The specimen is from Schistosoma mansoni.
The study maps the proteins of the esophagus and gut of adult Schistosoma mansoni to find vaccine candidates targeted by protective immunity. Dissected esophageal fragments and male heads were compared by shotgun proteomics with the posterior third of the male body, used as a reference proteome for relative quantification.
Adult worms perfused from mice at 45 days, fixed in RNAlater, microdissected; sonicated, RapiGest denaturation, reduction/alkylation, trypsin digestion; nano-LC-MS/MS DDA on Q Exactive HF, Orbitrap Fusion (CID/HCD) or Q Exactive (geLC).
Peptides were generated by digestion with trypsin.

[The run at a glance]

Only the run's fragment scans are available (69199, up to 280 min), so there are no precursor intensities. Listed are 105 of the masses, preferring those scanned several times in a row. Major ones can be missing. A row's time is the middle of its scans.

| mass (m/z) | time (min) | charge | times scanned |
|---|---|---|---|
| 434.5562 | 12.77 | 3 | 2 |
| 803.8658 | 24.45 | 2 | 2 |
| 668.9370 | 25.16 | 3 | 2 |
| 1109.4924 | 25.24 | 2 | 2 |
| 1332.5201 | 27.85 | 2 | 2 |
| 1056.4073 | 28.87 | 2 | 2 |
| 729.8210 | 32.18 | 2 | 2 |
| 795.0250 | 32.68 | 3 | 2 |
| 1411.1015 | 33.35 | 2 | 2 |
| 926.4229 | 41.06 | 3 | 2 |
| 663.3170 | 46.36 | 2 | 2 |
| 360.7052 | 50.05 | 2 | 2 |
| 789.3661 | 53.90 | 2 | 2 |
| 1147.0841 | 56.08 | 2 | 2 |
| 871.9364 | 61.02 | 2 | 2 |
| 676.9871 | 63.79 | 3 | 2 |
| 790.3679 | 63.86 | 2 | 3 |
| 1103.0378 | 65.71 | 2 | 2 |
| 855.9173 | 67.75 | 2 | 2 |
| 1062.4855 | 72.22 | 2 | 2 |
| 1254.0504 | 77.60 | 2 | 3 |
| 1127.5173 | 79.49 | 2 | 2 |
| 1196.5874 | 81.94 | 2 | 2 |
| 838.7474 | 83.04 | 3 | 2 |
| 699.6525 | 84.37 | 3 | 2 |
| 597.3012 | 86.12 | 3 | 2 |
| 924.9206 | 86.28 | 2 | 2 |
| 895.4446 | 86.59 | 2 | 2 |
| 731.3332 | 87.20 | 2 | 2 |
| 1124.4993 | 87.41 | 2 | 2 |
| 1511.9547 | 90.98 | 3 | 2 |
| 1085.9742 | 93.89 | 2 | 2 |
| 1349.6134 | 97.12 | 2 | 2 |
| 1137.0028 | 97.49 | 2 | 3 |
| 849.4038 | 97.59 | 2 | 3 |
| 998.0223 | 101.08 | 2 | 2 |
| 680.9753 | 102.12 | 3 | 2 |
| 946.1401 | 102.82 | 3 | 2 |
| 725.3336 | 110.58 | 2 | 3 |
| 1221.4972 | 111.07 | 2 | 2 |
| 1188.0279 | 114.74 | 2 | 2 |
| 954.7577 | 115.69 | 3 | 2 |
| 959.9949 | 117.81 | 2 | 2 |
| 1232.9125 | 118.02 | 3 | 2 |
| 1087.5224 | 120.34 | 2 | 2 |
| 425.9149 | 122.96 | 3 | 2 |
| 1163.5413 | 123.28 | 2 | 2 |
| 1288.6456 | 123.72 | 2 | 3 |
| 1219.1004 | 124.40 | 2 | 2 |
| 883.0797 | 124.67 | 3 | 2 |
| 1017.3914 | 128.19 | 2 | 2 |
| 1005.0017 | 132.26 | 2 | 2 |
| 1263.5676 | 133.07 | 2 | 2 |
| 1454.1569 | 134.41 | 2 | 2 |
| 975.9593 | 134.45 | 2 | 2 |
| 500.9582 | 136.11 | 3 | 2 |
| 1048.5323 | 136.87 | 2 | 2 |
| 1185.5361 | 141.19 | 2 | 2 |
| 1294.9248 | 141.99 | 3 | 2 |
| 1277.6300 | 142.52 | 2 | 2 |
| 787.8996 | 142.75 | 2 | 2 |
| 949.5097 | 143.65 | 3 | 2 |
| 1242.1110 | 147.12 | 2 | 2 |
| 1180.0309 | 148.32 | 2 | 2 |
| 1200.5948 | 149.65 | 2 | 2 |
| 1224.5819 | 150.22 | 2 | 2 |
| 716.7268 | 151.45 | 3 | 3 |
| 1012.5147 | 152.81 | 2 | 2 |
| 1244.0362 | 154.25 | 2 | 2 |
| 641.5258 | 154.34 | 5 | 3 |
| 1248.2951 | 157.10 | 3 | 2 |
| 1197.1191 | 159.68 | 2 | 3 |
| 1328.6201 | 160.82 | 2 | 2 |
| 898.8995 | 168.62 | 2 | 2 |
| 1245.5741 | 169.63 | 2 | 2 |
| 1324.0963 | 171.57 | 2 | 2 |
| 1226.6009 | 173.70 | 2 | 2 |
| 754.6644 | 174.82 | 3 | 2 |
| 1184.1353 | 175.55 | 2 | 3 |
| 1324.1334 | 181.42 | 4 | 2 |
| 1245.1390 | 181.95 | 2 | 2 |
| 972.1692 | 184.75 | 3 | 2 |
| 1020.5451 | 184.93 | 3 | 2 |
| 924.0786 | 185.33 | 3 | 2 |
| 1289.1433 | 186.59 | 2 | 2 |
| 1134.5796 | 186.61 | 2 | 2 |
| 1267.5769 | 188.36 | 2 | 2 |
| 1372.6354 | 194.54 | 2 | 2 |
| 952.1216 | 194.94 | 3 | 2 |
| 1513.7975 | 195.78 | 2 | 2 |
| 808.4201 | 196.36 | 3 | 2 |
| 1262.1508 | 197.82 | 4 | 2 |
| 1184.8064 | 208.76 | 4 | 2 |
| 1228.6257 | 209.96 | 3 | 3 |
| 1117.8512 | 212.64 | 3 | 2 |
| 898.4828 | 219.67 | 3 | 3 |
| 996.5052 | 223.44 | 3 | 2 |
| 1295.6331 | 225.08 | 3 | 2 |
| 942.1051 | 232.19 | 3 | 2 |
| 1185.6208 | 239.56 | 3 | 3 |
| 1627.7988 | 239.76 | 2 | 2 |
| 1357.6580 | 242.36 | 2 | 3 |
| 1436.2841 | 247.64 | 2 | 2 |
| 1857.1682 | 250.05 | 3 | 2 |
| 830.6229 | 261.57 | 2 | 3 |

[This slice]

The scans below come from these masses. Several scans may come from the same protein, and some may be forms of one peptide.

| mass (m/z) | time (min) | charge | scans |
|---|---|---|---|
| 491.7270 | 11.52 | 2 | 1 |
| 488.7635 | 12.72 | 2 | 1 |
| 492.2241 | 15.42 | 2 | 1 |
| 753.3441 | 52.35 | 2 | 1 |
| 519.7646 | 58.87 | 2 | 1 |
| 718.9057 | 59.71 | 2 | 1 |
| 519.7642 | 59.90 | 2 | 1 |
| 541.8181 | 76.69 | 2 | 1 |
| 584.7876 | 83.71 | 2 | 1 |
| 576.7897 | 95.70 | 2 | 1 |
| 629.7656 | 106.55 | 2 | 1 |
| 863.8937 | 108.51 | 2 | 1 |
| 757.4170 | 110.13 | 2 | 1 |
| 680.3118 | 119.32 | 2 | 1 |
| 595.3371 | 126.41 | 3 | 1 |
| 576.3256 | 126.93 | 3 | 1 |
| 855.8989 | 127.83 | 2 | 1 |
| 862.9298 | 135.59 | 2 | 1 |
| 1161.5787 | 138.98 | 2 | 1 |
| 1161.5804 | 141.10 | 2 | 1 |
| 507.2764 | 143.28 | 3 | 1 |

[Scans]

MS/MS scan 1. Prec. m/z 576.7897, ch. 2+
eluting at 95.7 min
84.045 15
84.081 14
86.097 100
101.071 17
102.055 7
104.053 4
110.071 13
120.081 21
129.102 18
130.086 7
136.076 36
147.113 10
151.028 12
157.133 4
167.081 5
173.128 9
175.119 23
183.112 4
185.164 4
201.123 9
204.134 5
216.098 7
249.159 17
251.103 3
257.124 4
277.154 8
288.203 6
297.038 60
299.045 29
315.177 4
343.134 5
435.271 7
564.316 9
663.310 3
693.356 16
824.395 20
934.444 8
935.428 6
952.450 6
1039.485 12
Interpretation: LSQMEEFIR
Match confidence: 0.99
Other contenders: n/a
From: Tegument antigen (A12, P14202)
Identified fragments: 86.10 = Imm-L/I | 175.12 = y1 | 120.08 = Imm-F | 824.40 = y6 | 101.07 = Imm-Q | 693.36 = y5 | 84.05 = Imm-E-H2O | 1039.49 = y8 | 564.32 = y4 | 173.13 = a2 | 201.12 = b2 | 934.44 = y7-H2O | 102.06 = Imm-E | 435.27 = y3 | 216.10 = int SQ | 952.45 = y7 | 288.20 = y2 | 935.43 = y7-NH3 | 104.05 = Imm-M | 183.11 = b2-H2O

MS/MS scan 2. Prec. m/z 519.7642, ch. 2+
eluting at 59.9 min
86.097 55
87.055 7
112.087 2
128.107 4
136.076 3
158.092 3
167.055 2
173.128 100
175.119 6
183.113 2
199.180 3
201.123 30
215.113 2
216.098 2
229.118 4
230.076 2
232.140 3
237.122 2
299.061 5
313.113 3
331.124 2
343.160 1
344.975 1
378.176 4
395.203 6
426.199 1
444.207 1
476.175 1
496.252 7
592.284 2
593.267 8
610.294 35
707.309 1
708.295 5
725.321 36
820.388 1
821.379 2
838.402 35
Interpretation: SLLDNTYGR
Match confidence: 0.99
Other contenders: n/a
From: Tegument antigen (A12, P14202)
Identified fragments: 173.13 = a2 | 86.10 = Imm-L/I | 725.32 = y6 | 838.40 = y7 | 610.29 = y5 | 201.12 = b2 | 593.27 = y5-NH3 | 496.25 = y4 | 87.06 = Imm-N | 395.20 = y3 | 175.12 = y1 | 708.30 = y6-NH3 | 378.18 = y3-NH3 | 229.12 = int LD | 232.14 = y2 | 136.08 = Imm-Y | 158.09 = y1-NH3 | 313.11 = int DNT-H2O | 215.11 = y2-NH3 | 331.12 = int DNT | 821.38 = y7-NH3 | 183.11 = b2-H2O | 216.10 = int NT | 230.08 = int DN | 112.09 = Imm-R-NH3 | 592.28 = y5-H2O | 707.31 = y6-H2O | 444.21 = int LDNT | 820.39 = y7-H2O | 343.16 = int LDN

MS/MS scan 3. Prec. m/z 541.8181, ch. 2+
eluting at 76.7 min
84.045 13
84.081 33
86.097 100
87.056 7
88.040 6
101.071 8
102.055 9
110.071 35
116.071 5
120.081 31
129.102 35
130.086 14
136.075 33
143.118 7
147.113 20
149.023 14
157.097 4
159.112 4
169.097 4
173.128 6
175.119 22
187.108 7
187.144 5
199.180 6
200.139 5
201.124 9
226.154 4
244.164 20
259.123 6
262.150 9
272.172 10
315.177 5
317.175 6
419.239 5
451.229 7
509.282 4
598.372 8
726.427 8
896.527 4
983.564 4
Interpretation: VSGLQNVLPR
Match confidence: 0.99
Other contenders: n/a
From: Putative lipid-binding protein (G4VJL7)
Identified fragments: 86.10 = Imm-L/I | 175.12 = y1 | 84.05 = Imm-Q-NH3 | 272.17 = y2 | 598.37 = y5 | 726.43 = y6 | 101.07 = Imm-Q | 87.06 = Imm-N | 187.11 = b2 | 159.11 = a2 | 896.53 = y8 | 983.56 = y9 | 169.10 = b2-H2O

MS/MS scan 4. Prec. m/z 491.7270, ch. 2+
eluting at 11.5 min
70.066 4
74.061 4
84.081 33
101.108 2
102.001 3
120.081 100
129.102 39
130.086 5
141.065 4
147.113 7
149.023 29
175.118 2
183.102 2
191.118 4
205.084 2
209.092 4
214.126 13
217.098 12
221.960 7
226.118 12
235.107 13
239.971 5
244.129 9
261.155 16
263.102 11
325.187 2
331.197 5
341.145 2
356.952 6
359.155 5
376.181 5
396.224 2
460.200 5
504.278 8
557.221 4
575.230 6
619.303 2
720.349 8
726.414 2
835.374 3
Interpretation: FDTDKDNK
Match confidence: 0.99
Other contenders: n/a
From: Tegument antigen (A12, P14202)
Identified fragments: 120.08 = Imm-F | 129.10 = y1-H2O | 84.08 = Imm-K-NH3 | 261.16 = y2 | 235.11 = a2 | 263.10 = b2 | 244.13 = y2-NH3 | 720.35 = y6 | 504.28 = y4 | 147.11 = y1 | 460.20 = int DTDK | 376.18 = y3 | 130.09 = y1-NH3 | 359.16 = y3-NH3 | 74.06 = Imm-T | 835.37 = y7 | 619.30 = y5 | 101.11 = Imm-K

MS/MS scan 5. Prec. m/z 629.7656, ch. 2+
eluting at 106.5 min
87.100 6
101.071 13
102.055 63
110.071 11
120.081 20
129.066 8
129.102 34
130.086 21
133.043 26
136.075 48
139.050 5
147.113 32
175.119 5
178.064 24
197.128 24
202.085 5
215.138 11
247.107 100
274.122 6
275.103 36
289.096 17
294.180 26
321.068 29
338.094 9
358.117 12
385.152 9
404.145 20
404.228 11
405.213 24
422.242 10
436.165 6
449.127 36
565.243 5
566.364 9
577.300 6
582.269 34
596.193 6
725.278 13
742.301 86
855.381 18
Interpretation: (pyro)-QYEIC(cam)C(cam)QFK
Match confidence: 0.99
Other contenders: n/a
From: Tegument antigen (A12, P14202)
Identified fragments: 247.11 = a2 | 742.30 = y5 | 102.06 = Imm-E | 136.08 = Imm-Y | 275.10 = b2 | 449.13 = int C(cam)C(cam)Q | 582.27 = y4 | 129.10 = y1-H2O | 147.11 = y1 | 321.07 = int C(cam)C(cam) | 133.04 = Imm-C(cam) | 294.18 = y2 | 405.21 = y3-NH3 | 130.09 = y1-NH3 | 120.08 = Imm-F | 404.15 = b3 | 855.38 = y6 | 289.10 = int C(cam)Q | 725.28 = y5-NH3 | 101.07 = Imm-Q | 404.23 = y3-H2O | 422.24 = y3 | 274.12 = int IC(cam) | 596.19 = int C(cam)C(cam)QF | 436.17 = int C(cam)QF | 565.24 = y4-NH3

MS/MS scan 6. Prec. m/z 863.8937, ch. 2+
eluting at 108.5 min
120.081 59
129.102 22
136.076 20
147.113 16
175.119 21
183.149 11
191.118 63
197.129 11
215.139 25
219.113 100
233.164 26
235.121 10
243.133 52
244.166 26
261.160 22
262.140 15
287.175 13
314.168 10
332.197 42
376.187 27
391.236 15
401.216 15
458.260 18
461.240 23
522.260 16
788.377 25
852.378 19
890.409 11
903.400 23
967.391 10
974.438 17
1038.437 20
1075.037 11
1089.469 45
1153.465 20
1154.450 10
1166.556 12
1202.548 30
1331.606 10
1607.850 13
Interpretation: AFLEIDADSNEM(ox)IDK
Match confidence: 0.99
Other contenders: n/a
From: Tegument antigen (A12, P14202)
Identified fragments: 219.11 = b2 | 191.12 = a2 | 120.08 = Imm-F | 243.13 = int LE | 1089.47 = y10-CH4SO | 332.20 = b3 | 1202.55 = y11-CH4SO | 233.16 = int FL-CO | 788.38 = y7-CH4SO | 215.14 = int LE-CO | 903.40 = y8-CH4SO | 461.24 = b4 | 261.16 = int FL | 129.10 = y1-H2O | 1038.44 = y9 | 1153.47 = y10 | 852.38 = y7 | 458.26 = y4-CH4SO | 974.44 = y9-CH4SO | 147.11 = y1 | 522.26 = y4 | 262.14 = y2

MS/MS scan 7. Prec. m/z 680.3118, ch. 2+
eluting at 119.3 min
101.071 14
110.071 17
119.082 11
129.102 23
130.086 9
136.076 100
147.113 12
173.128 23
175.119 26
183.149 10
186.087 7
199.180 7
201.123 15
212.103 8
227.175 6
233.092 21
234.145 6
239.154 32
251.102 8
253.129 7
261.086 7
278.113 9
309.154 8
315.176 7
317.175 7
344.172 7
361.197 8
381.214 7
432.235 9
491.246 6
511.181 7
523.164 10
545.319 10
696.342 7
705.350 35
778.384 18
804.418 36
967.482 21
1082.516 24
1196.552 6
Interpretation: YNN(deam)YVC(cam)LAWR
Match confidence: 0.99
Other contenders: n/a
From: Tegument antigen (A12, P14202)
Identified fragments: 136.08 = Imm-Y | 804.42 = y6 | 705.35 = y5 | 175.12 = y1 | 1082.52 = y8 | 967.48 = y7 | 545.32 = y4 | 432.24 = y3 | 278.11 = b2 | 361.20 = y2 | 261.09 = b2-NH3 | 344.17 = y2-NH3 | 1196.55 = y9

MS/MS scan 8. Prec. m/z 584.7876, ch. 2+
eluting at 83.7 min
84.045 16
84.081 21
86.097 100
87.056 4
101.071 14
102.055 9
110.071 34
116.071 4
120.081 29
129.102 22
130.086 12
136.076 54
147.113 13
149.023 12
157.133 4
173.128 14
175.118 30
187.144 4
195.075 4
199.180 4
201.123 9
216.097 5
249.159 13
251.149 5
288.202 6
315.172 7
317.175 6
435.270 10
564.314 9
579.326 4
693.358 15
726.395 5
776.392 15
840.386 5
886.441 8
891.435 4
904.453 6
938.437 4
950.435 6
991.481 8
Against scan 1, this peptide measures about 16.00 Da heavier. The peaks in common include that scan's b2, y1, y2, y3, y4 and y5. Moved by the same mass: scan 1's y6 to 840.39.
Interpretation: LSQM(ox)EEFIR
Match confidence: 0.99
Other contenders: n/a
From: Tegument antigen (A12, P14202)
Identified fragments: 86.10 = Imm-L/I | 175.12 = y1 | 120.08 = Imm-F | 84.05 = Imm-E-H2O | 776.39 = y6-CH4SO | 693.36 = y5 | 173.13 = a2 | 101.07 = Imm-Q | 435.27 = y3 | 201.12 = b2 | 102.06 = Imm-E | 564.31 = y4 | 991.48 = y8-CH4SO | 950.44 = y7-H2O | 288.20 = y2 | 904.45 = y7-CH4SO | 840.39 = y6 | 216.10 = int SQ

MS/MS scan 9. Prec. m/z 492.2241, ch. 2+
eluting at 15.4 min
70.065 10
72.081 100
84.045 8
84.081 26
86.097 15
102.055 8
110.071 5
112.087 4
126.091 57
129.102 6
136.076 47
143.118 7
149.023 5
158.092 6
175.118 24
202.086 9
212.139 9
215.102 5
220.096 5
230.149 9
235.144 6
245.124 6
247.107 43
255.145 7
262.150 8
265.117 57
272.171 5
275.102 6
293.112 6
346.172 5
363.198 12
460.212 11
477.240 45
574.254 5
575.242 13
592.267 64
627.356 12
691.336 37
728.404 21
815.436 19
Interpretation: EYVDNTSR
Match confidence: 0.99
Other contenders: n/a
From: Tegument antigen (A12, P14202)
Identified fragments: 72.08 = Imm-V | 592.27 = y5 | 265.12 = a2 | 136.08 = Imm-Y | 477.24 = y4 | 691.34 = y6 | 175.12 = y1 | 575.24 = y5-NH3 | 363.20 = y3 | 460.21 = y4-NH3 | 262.15 = y2 | 84.05 = Imm-E-H2O | 102.06 = a1 | 293.11 = b2 | 158.09 = y1-NH3 | 245.12 = y2-NH3 | 275.10 = b2-H2O | 215.10 = int VD | 346.17 = y6^2 | 574.25 = y5-H2O | 112.09 = Imm-R-NH3

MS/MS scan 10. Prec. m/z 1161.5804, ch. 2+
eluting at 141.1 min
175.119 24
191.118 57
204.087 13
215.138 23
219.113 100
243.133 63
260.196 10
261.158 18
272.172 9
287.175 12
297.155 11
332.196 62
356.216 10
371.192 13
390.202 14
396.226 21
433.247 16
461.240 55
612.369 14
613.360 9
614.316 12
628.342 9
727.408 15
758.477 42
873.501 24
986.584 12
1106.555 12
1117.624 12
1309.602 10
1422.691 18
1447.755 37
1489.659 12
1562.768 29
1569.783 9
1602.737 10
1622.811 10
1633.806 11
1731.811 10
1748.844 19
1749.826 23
Compared with scan 6, this peptide measures about 595.37 Da heavier. Recurring here: scan 6's b2, b3 and b4. Shifted by that mass: that scan's y4 to 1117.62 (y9 here), y7 to 1447.76 (y12 here), y9 to 1633.81 (y14 here), y10 to 1748.84 (y15 here).
Interpretation: AFLEIDADSNEMIDKQELIK
Match confidence: 0.99
Other contenders: n/a
From: Tegument antigen (A12, P14202)
Identified fragments: 219.11 = b2 | 243.13 = int LE | 332.20 = b3 | 191.12 = a2 | 461.24 = b4 | 758.48 = y6 | 1447.76 = y12 | 1562.77 = y13 | 873.50 = y7 | 215.14 = int LE-CO | 1748.84 = y15 | 261.16 = int FL | 390.20 = int FLE | 612.37 = y5-H2O | 371.19 = int QEL | 1117.62 = y9 | 986.58 = y8 | 1633.81 = y14 | 1731.81 = y15-NH3 | 260.20 = y2 | 356.22 = int LEI | 613.36 = y5-NH3

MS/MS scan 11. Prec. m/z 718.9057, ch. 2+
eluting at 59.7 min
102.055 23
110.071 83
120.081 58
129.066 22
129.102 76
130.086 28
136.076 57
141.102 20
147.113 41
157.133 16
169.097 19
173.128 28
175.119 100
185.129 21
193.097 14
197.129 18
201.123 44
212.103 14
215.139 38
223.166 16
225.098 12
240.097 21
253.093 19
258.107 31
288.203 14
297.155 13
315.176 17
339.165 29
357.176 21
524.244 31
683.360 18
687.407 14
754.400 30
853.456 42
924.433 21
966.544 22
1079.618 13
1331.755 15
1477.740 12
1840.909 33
Interpretation: unassigned

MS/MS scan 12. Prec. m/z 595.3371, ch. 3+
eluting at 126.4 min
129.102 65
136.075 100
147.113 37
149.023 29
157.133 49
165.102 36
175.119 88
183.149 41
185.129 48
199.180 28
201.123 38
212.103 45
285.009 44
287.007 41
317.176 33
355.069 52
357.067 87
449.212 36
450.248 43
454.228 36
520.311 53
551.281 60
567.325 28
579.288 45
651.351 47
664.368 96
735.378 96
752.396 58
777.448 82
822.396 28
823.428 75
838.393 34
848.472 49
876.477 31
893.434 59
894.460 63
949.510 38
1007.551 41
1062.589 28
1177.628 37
Interpretation: LPPNIEIIAATMSK(cam)TK
Match confidence: 0.70
Other contenders: another sequence or form, 0.30
From: Tegument antigen (A12, P14202), if the peptide is right
Identified fragments: 664.37 = b6 | 735.38 = y6-NH3 | 777.45 = b7 | 823.43 = y7 | 129.10 = y1-H2O | 894.46 = y8 | 551.28 = int PPNIE | 752.40 = y6 | 520.31 = y4 | 651.35 = y5 | 183.15 = a2 | 1007.55 = y9 | 147.11 = y1 | 454.23 = int PNIE | 317.18 = y5-H2O^2 | 876.48 = y8-H2O

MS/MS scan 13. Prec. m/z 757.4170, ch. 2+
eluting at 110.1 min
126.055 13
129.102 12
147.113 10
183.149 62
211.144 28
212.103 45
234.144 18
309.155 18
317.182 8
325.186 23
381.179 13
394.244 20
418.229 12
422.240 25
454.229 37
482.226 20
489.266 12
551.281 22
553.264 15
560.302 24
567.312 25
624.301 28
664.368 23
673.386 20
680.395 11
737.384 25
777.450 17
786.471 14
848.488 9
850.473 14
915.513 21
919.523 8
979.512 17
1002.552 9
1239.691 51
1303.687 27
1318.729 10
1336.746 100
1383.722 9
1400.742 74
Interpretation: LPPNIEIIAATM(ox)SK
Match confidence: 0.99
Other contenders: n/a
From: Tegument antigen (A12, P14202)
Identified fragments: 1336.75 = y13-CH4SO | 1400.74 = y13 | 183.15 = a2 | 1239.69 = y12-CH4SO | 212.10 = int PN | 454.23 = int PNIE | 624.30 = y6 | 211.14 = b2 | 1303.69 = y12 | 567.31 = int PNIEI | 737.38 = y7 | 422.24 = b4 | 560.30 = y6-CH4SO | 664.37 = b6 | 325.19 = int PNI | 551.28 = int PPNIE | 915.51 = y9-CH4SO | 482.23 = y4 | 394.24 = a4 | 673.39 = y7-CH4SO | 309.16 = int PPN | 234.14 = y2 | 777.45 = b7 | 979.51 = y9 | 553.26 = y5 | 850.47 = y8 | 786.47 = y8-CH4SO | 381.18 = y3 | 489.27 = y5-CH4SO | 418.23 = y4-CH4SO | 129.10 = y1-H2O | 680.40 = int PNIEII | 147.11 = y1 | 1383.72 = y13-NH3 | 317.18 = y3-CH4SO

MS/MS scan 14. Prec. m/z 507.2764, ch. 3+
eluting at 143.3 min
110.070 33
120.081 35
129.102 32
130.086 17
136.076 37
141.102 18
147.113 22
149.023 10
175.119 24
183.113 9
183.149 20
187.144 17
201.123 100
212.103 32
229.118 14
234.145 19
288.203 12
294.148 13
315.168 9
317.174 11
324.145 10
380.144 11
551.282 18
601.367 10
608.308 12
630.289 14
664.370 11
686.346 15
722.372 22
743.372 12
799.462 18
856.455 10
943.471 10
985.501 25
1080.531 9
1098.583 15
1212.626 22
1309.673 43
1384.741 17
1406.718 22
Interpretation: none found

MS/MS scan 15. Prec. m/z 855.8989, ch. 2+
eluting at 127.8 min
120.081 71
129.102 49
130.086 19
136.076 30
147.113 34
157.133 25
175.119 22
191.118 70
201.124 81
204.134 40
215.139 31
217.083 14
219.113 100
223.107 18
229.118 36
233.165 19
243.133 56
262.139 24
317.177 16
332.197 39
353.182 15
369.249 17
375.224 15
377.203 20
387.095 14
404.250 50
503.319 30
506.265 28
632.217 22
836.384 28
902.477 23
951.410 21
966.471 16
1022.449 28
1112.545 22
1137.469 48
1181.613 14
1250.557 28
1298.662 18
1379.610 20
Compared with scan 6, this peptide measures about 15.99 Da lighter. Shared peaks include scan 6's b2, b3, y1 and y2. Shifted by that mass: that scan's y4 to 506.27, y7 to 836.38, y9 to 1022.45, y10 to 1137.47.
Interpretation: AFLEIDADSNEMIDK
Match confidence: 0.99
Other contenders: n/a
From: Tegument antigen (A12, P14202)
Identified fragments: 219.11 = b2 | 201.12 = int ID-CO | 120.08 = Imm-F | 191.12 = a2 | 243.13 = int LE | 129.10 = y1-H2O | 1137.47 = y10 | 332.20 = b3 | 229.12 = int ID | 147.11 = y1 | 215.14 = int LE-CO | 1250.56 = y11 | 1022.45 = y9 | 506.27 = y4 | 836.38 = y7 | 262.14 = y2 | 951.41 = y8 | 1379.61 = y12 | 130.09 = y1-NH3 | 375.22 = y3

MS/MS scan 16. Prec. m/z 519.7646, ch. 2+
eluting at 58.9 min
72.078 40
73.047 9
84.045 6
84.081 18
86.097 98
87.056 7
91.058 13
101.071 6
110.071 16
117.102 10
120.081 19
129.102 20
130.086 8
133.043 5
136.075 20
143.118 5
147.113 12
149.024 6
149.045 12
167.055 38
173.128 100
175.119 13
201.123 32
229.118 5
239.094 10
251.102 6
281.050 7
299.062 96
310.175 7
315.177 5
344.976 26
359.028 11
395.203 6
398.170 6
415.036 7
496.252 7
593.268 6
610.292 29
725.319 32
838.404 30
Same precursor as scan 2. Recurring here: scan 2's b2, y1, y3, y4, y5, y6 and y7.
Interpretation: SLLDNTYGR
Match confidence: 0.99
Other contenders: n/a
From: Tegument antigen (A12, P14202)
Identified fragments: 173.13 = a2 | 86.10 = Imm-L/I | 725.32 = y6 | 201.12 = b2 | 838.40 = y7 | 610.29 = y5 | 136.08 = Imm-Y | 175.12 = y1 | 87.06 = Imm-N | 496.25 = y4 | 395.20 = y3 | 593.27 = y5-NH3 | 229.12 = int LD

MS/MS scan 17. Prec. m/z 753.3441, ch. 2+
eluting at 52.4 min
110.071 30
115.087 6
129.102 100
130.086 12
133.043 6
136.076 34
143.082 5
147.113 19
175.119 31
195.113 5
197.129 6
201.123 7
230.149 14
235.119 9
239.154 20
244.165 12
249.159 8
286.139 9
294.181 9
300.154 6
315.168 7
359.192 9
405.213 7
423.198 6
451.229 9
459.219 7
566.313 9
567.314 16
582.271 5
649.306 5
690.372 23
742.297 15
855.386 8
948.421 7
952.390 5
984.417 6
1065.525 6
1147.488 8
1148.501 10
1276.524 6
Against scan 5, this peptide measures about 247.16 Da heavier. Shared peaks include scan 5's y1, y2, y4, y5 and y6.
Interpretation: TKQ(deam)YEIC(cam)C(cam)QFK
Match confidence: 0.99
Other contenders: n/a
From: Tegument antigen (A12, P14202)
Identified fragments: 129.10 = y1-H2O | 136.08 = Imm-Y | 147.11 = y1 | 742.30 = y5 | 230.15 = b2 | 130.09 = y1-NH3 | 1148.50 = y8+i | 294.18 = y2 | 359.19 = b3 | 1147.49 = y8 | 855.39 = y6 | 405.21 = y3-NH3 | 984.42 = y7 | 1276.52 = y9 | 133.04 = Imm-C(cam) | 582.27 = y4

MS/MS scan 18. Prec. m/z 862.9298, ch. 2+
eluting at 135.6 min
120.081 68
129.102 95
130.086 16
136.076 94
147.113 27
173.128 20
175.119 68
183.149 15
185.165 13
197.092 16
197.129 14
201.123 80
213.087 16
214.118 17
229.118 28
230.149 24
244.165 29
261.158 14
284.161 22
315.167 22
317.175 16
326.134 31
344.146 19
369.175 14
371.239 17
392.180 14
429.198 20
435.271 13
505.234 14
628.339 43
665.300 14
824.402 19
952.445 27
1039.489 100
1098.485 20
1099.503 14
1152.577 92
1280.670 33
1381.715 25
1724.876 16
Relative to scan 1, this peptide measures about 572.28 Da heavier. The peaks in common include that scan's y1, y3, y6 and y8.
Interpretation: (ac)-ATETKLSQMEEFIR
Match confidence: 0.99
Other contenders: n/a
From: Tegument antigen (A12, P14202)
Identified fragments: 1039.49 = y8 | 1152.58 = y9 | 201.12 = int LS | 120.08 = Imm-F | 175.12 = y1 | 1280.67 = y10 | 326.13 = b3-H2O | 1381.72 = y11 | 230.15 = int TK | 173.13 = int LS-CO | 344.15 = b3 | 824.40 = y6 | 197.09 = b2-H2O | 261.16 = int FI | 435.27 = y3

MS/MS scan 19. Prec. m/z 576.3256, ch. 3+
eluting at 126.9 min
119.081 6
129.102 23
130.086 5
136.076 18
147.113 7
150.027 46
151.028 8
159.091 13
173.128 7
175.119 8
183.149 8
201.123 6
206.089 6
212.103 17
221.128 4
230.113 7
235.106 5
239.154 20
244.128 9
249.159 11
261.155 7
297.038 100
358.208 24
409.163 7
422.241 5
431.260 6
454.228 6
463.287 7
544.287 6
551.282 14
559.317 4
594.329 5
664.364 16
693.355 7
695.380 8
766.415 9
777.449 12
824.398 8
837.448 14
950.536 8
Relative to scan 13, this peptide measures about 213.14 Da heavier. Recurring here: scan 13's b4, b6, b7 and y1. Moved by the same mass: that scan's y3 to 594.33 (y5 here), y5 to 766.42 (y7 here), y6 to 837.45 (y8 here), y7 to 950.54 (y9 here).
Interpretation: LPPNIEIIAATMSKTK
Match confidence: 0.90
Other contenders: n/a
From: Tegument antigen (A12, P14202)
Identified fragments: 129.10 = y1-H2O | 664.36 = b6 | 837.45 = y8 | 551.28 = int PPNIE | 777.45 = b7 | 244.13 = int AAT | 766.42 = y7 | 695.38 = y6 | 950.54 = y9 | 183.15 = a2 | 147.11 = y1 | 463.29 = y4 | 454.23 = int PNIE | 130.09 = y1-NH3 | 422.24 = b4 | 594.33 = y5

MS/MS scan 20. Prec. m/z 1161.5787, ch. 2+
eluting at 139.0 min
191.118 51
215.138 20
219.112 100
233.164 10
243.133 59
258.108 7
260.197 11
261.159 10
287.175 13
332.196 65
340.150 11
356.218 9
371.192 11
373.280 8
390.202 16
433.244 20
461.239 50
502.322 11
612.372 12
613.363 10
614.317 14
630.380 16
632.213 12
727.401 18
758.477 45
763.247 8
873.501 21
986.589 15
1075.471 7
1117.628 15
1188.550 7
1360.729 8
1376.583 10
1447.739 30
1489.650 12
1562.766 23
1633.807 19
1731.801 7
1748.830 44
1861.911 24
The same precursor as scan 10, but 2 min earlier. The peaks in common include that scan's y6, y7, y8, y9, y12, y13, y14 and y15.
Interpretation: AFLEIDADSNEMIDKQELIK
Match confidence: 0.99
Other contenders: n/a
From: Tegument antigen (A12, P14202)
Identified fragments: 219.11 = b2 | 332.20 = b3 | 243.13 = int LE | 191.12 = a2 | 461.24 = b4 | 758.48 = y6 | 1748.83 = y15 | 1447.74 = y12 | 1861.91 = y16 | 1562.77 = y13 | 873.50 = y7 | 433.24 = a4 | 215.14 = int LE-CO | 1633.81 = y14 | 630.38 = y5 | 390.20 = int FLE | 986.59 = y8 | 1117.63 = y9 | 612.37 = y5-H2O | 502.32 = y4 | 371.19 = int QEL | 260.20 = y2 | 233.16 = int FL-CO | 261.16 = int FL | 356.22 = int LEI | 373.28 = y3 | 1731.80 = y15-NH3 | 258.11 = int QE

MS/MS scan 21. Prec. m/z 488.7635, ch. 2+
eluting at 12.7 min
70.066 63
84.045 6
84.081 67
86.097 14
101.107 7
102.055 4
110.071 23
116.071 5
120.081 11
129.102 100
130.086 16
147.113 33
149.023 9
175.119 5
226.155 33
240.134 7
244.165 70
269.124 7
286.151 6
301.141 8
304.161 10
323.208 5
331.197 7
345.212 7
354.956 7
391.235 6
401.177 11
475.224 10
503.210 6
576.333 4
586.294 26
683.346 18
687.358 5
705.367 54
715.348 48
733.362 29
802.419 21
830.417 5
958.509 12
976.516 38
Interpretation: ERDGKFPK
Match confidence: 0.99
Other contenders: n/a
From: Tegument antigen (A12, P14202)
Identified fragments: 129.10 = y1-H2O | 244.17 = y2 | 84.08 = Imm-K-NH3 | 70.07 = Imm-P | 705.37 = a6 | 715.35 = b6-H2O | 976.52 = precursor | 226.16 = y2-H2O | 147.11 = y1 | 733.36 = b6 | 586.29 = b5 | 802.42 = a7 | 130.09 = y1-NH3 | 401.18 = b3 | 120.08 = Imm-F | 269.12 = b2-NH3 | 101.11 = Imm-K | 286.15 = b2 | 391.24 = y3 | 84.05 = Imm-E-H2O | 830.42 = b7 | 102.06 = a1

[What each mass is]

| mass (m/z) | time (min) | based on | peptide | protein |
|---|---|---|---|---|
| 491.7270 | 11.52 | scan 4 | FDTDKDNK | A12 |
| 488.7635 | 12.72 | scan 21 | ERDGKFPK | A12 |
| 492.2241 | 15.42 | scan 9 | EYVDNTSR | A12 |
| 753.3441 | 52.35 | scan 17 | TKQ(deam)YEIC(cam)C(cam)QFK | A12 |
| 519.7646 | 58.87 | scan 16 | SLLDNTYGR | A12 |
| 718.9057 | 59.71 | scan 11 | unlabelled | - |
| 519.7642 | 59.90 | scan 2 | SLLDNTYGR | A12 |
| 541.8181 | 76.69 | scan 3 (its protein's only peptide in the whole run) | VSGLQNVLPR | Putative lipid-binding protein (G4VJL7) (rests on one peptide) |
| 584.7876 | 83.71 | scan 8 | LSQM(ox)EEFIR | A12 |
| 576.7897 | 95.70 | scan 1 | LSQMEEFIR | A12 |
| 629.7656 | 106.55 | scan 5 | (pyro)-QYEIC(cam)C(cam)QFK | A12 |
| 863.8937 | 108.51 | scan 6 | AFLEIDADSNEM(ox)IDK | A12 |
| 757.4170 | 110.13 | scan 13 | LPPNIEIIAATM(ox)SK | A12 |
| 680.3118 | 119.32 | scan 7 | YNN(deam)YVC(cam)LAWR | A12 |
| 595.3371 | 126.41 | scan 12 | LPPNIEIIAATMSK(cam)TK (uncertain) | A12, if the peptide is right |
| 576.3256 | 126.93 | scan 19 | LPPNIEIIAATMSKTK | A12 |
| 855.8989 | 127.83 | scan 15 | AFLEIDADSNEMIDK | A12 |
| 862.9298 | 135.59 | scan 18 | (ac)-ATETKLSQMEEFIR | A12 |
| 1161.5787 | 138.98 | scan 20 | AFLEIDADSNEMIDKQELIK | A12 |
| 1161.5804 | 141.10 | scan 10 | AFLEIDADSNEMIDKQELIK | A12 |
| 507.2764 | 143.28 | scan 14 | unlabelled | - |

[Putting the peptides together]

- Scans 1, 2, 4, 5, 6, 7, 8, 9, 10, 13, 15, 16, 17, 18, 19, 20 and 21: 13 peptides of Tegument antigen (A12, P14202). These scans cover residues 2-35, 54-61, 88-128, 142-150 and 177-186 of its 190 residues. Scan 12 may belong here too.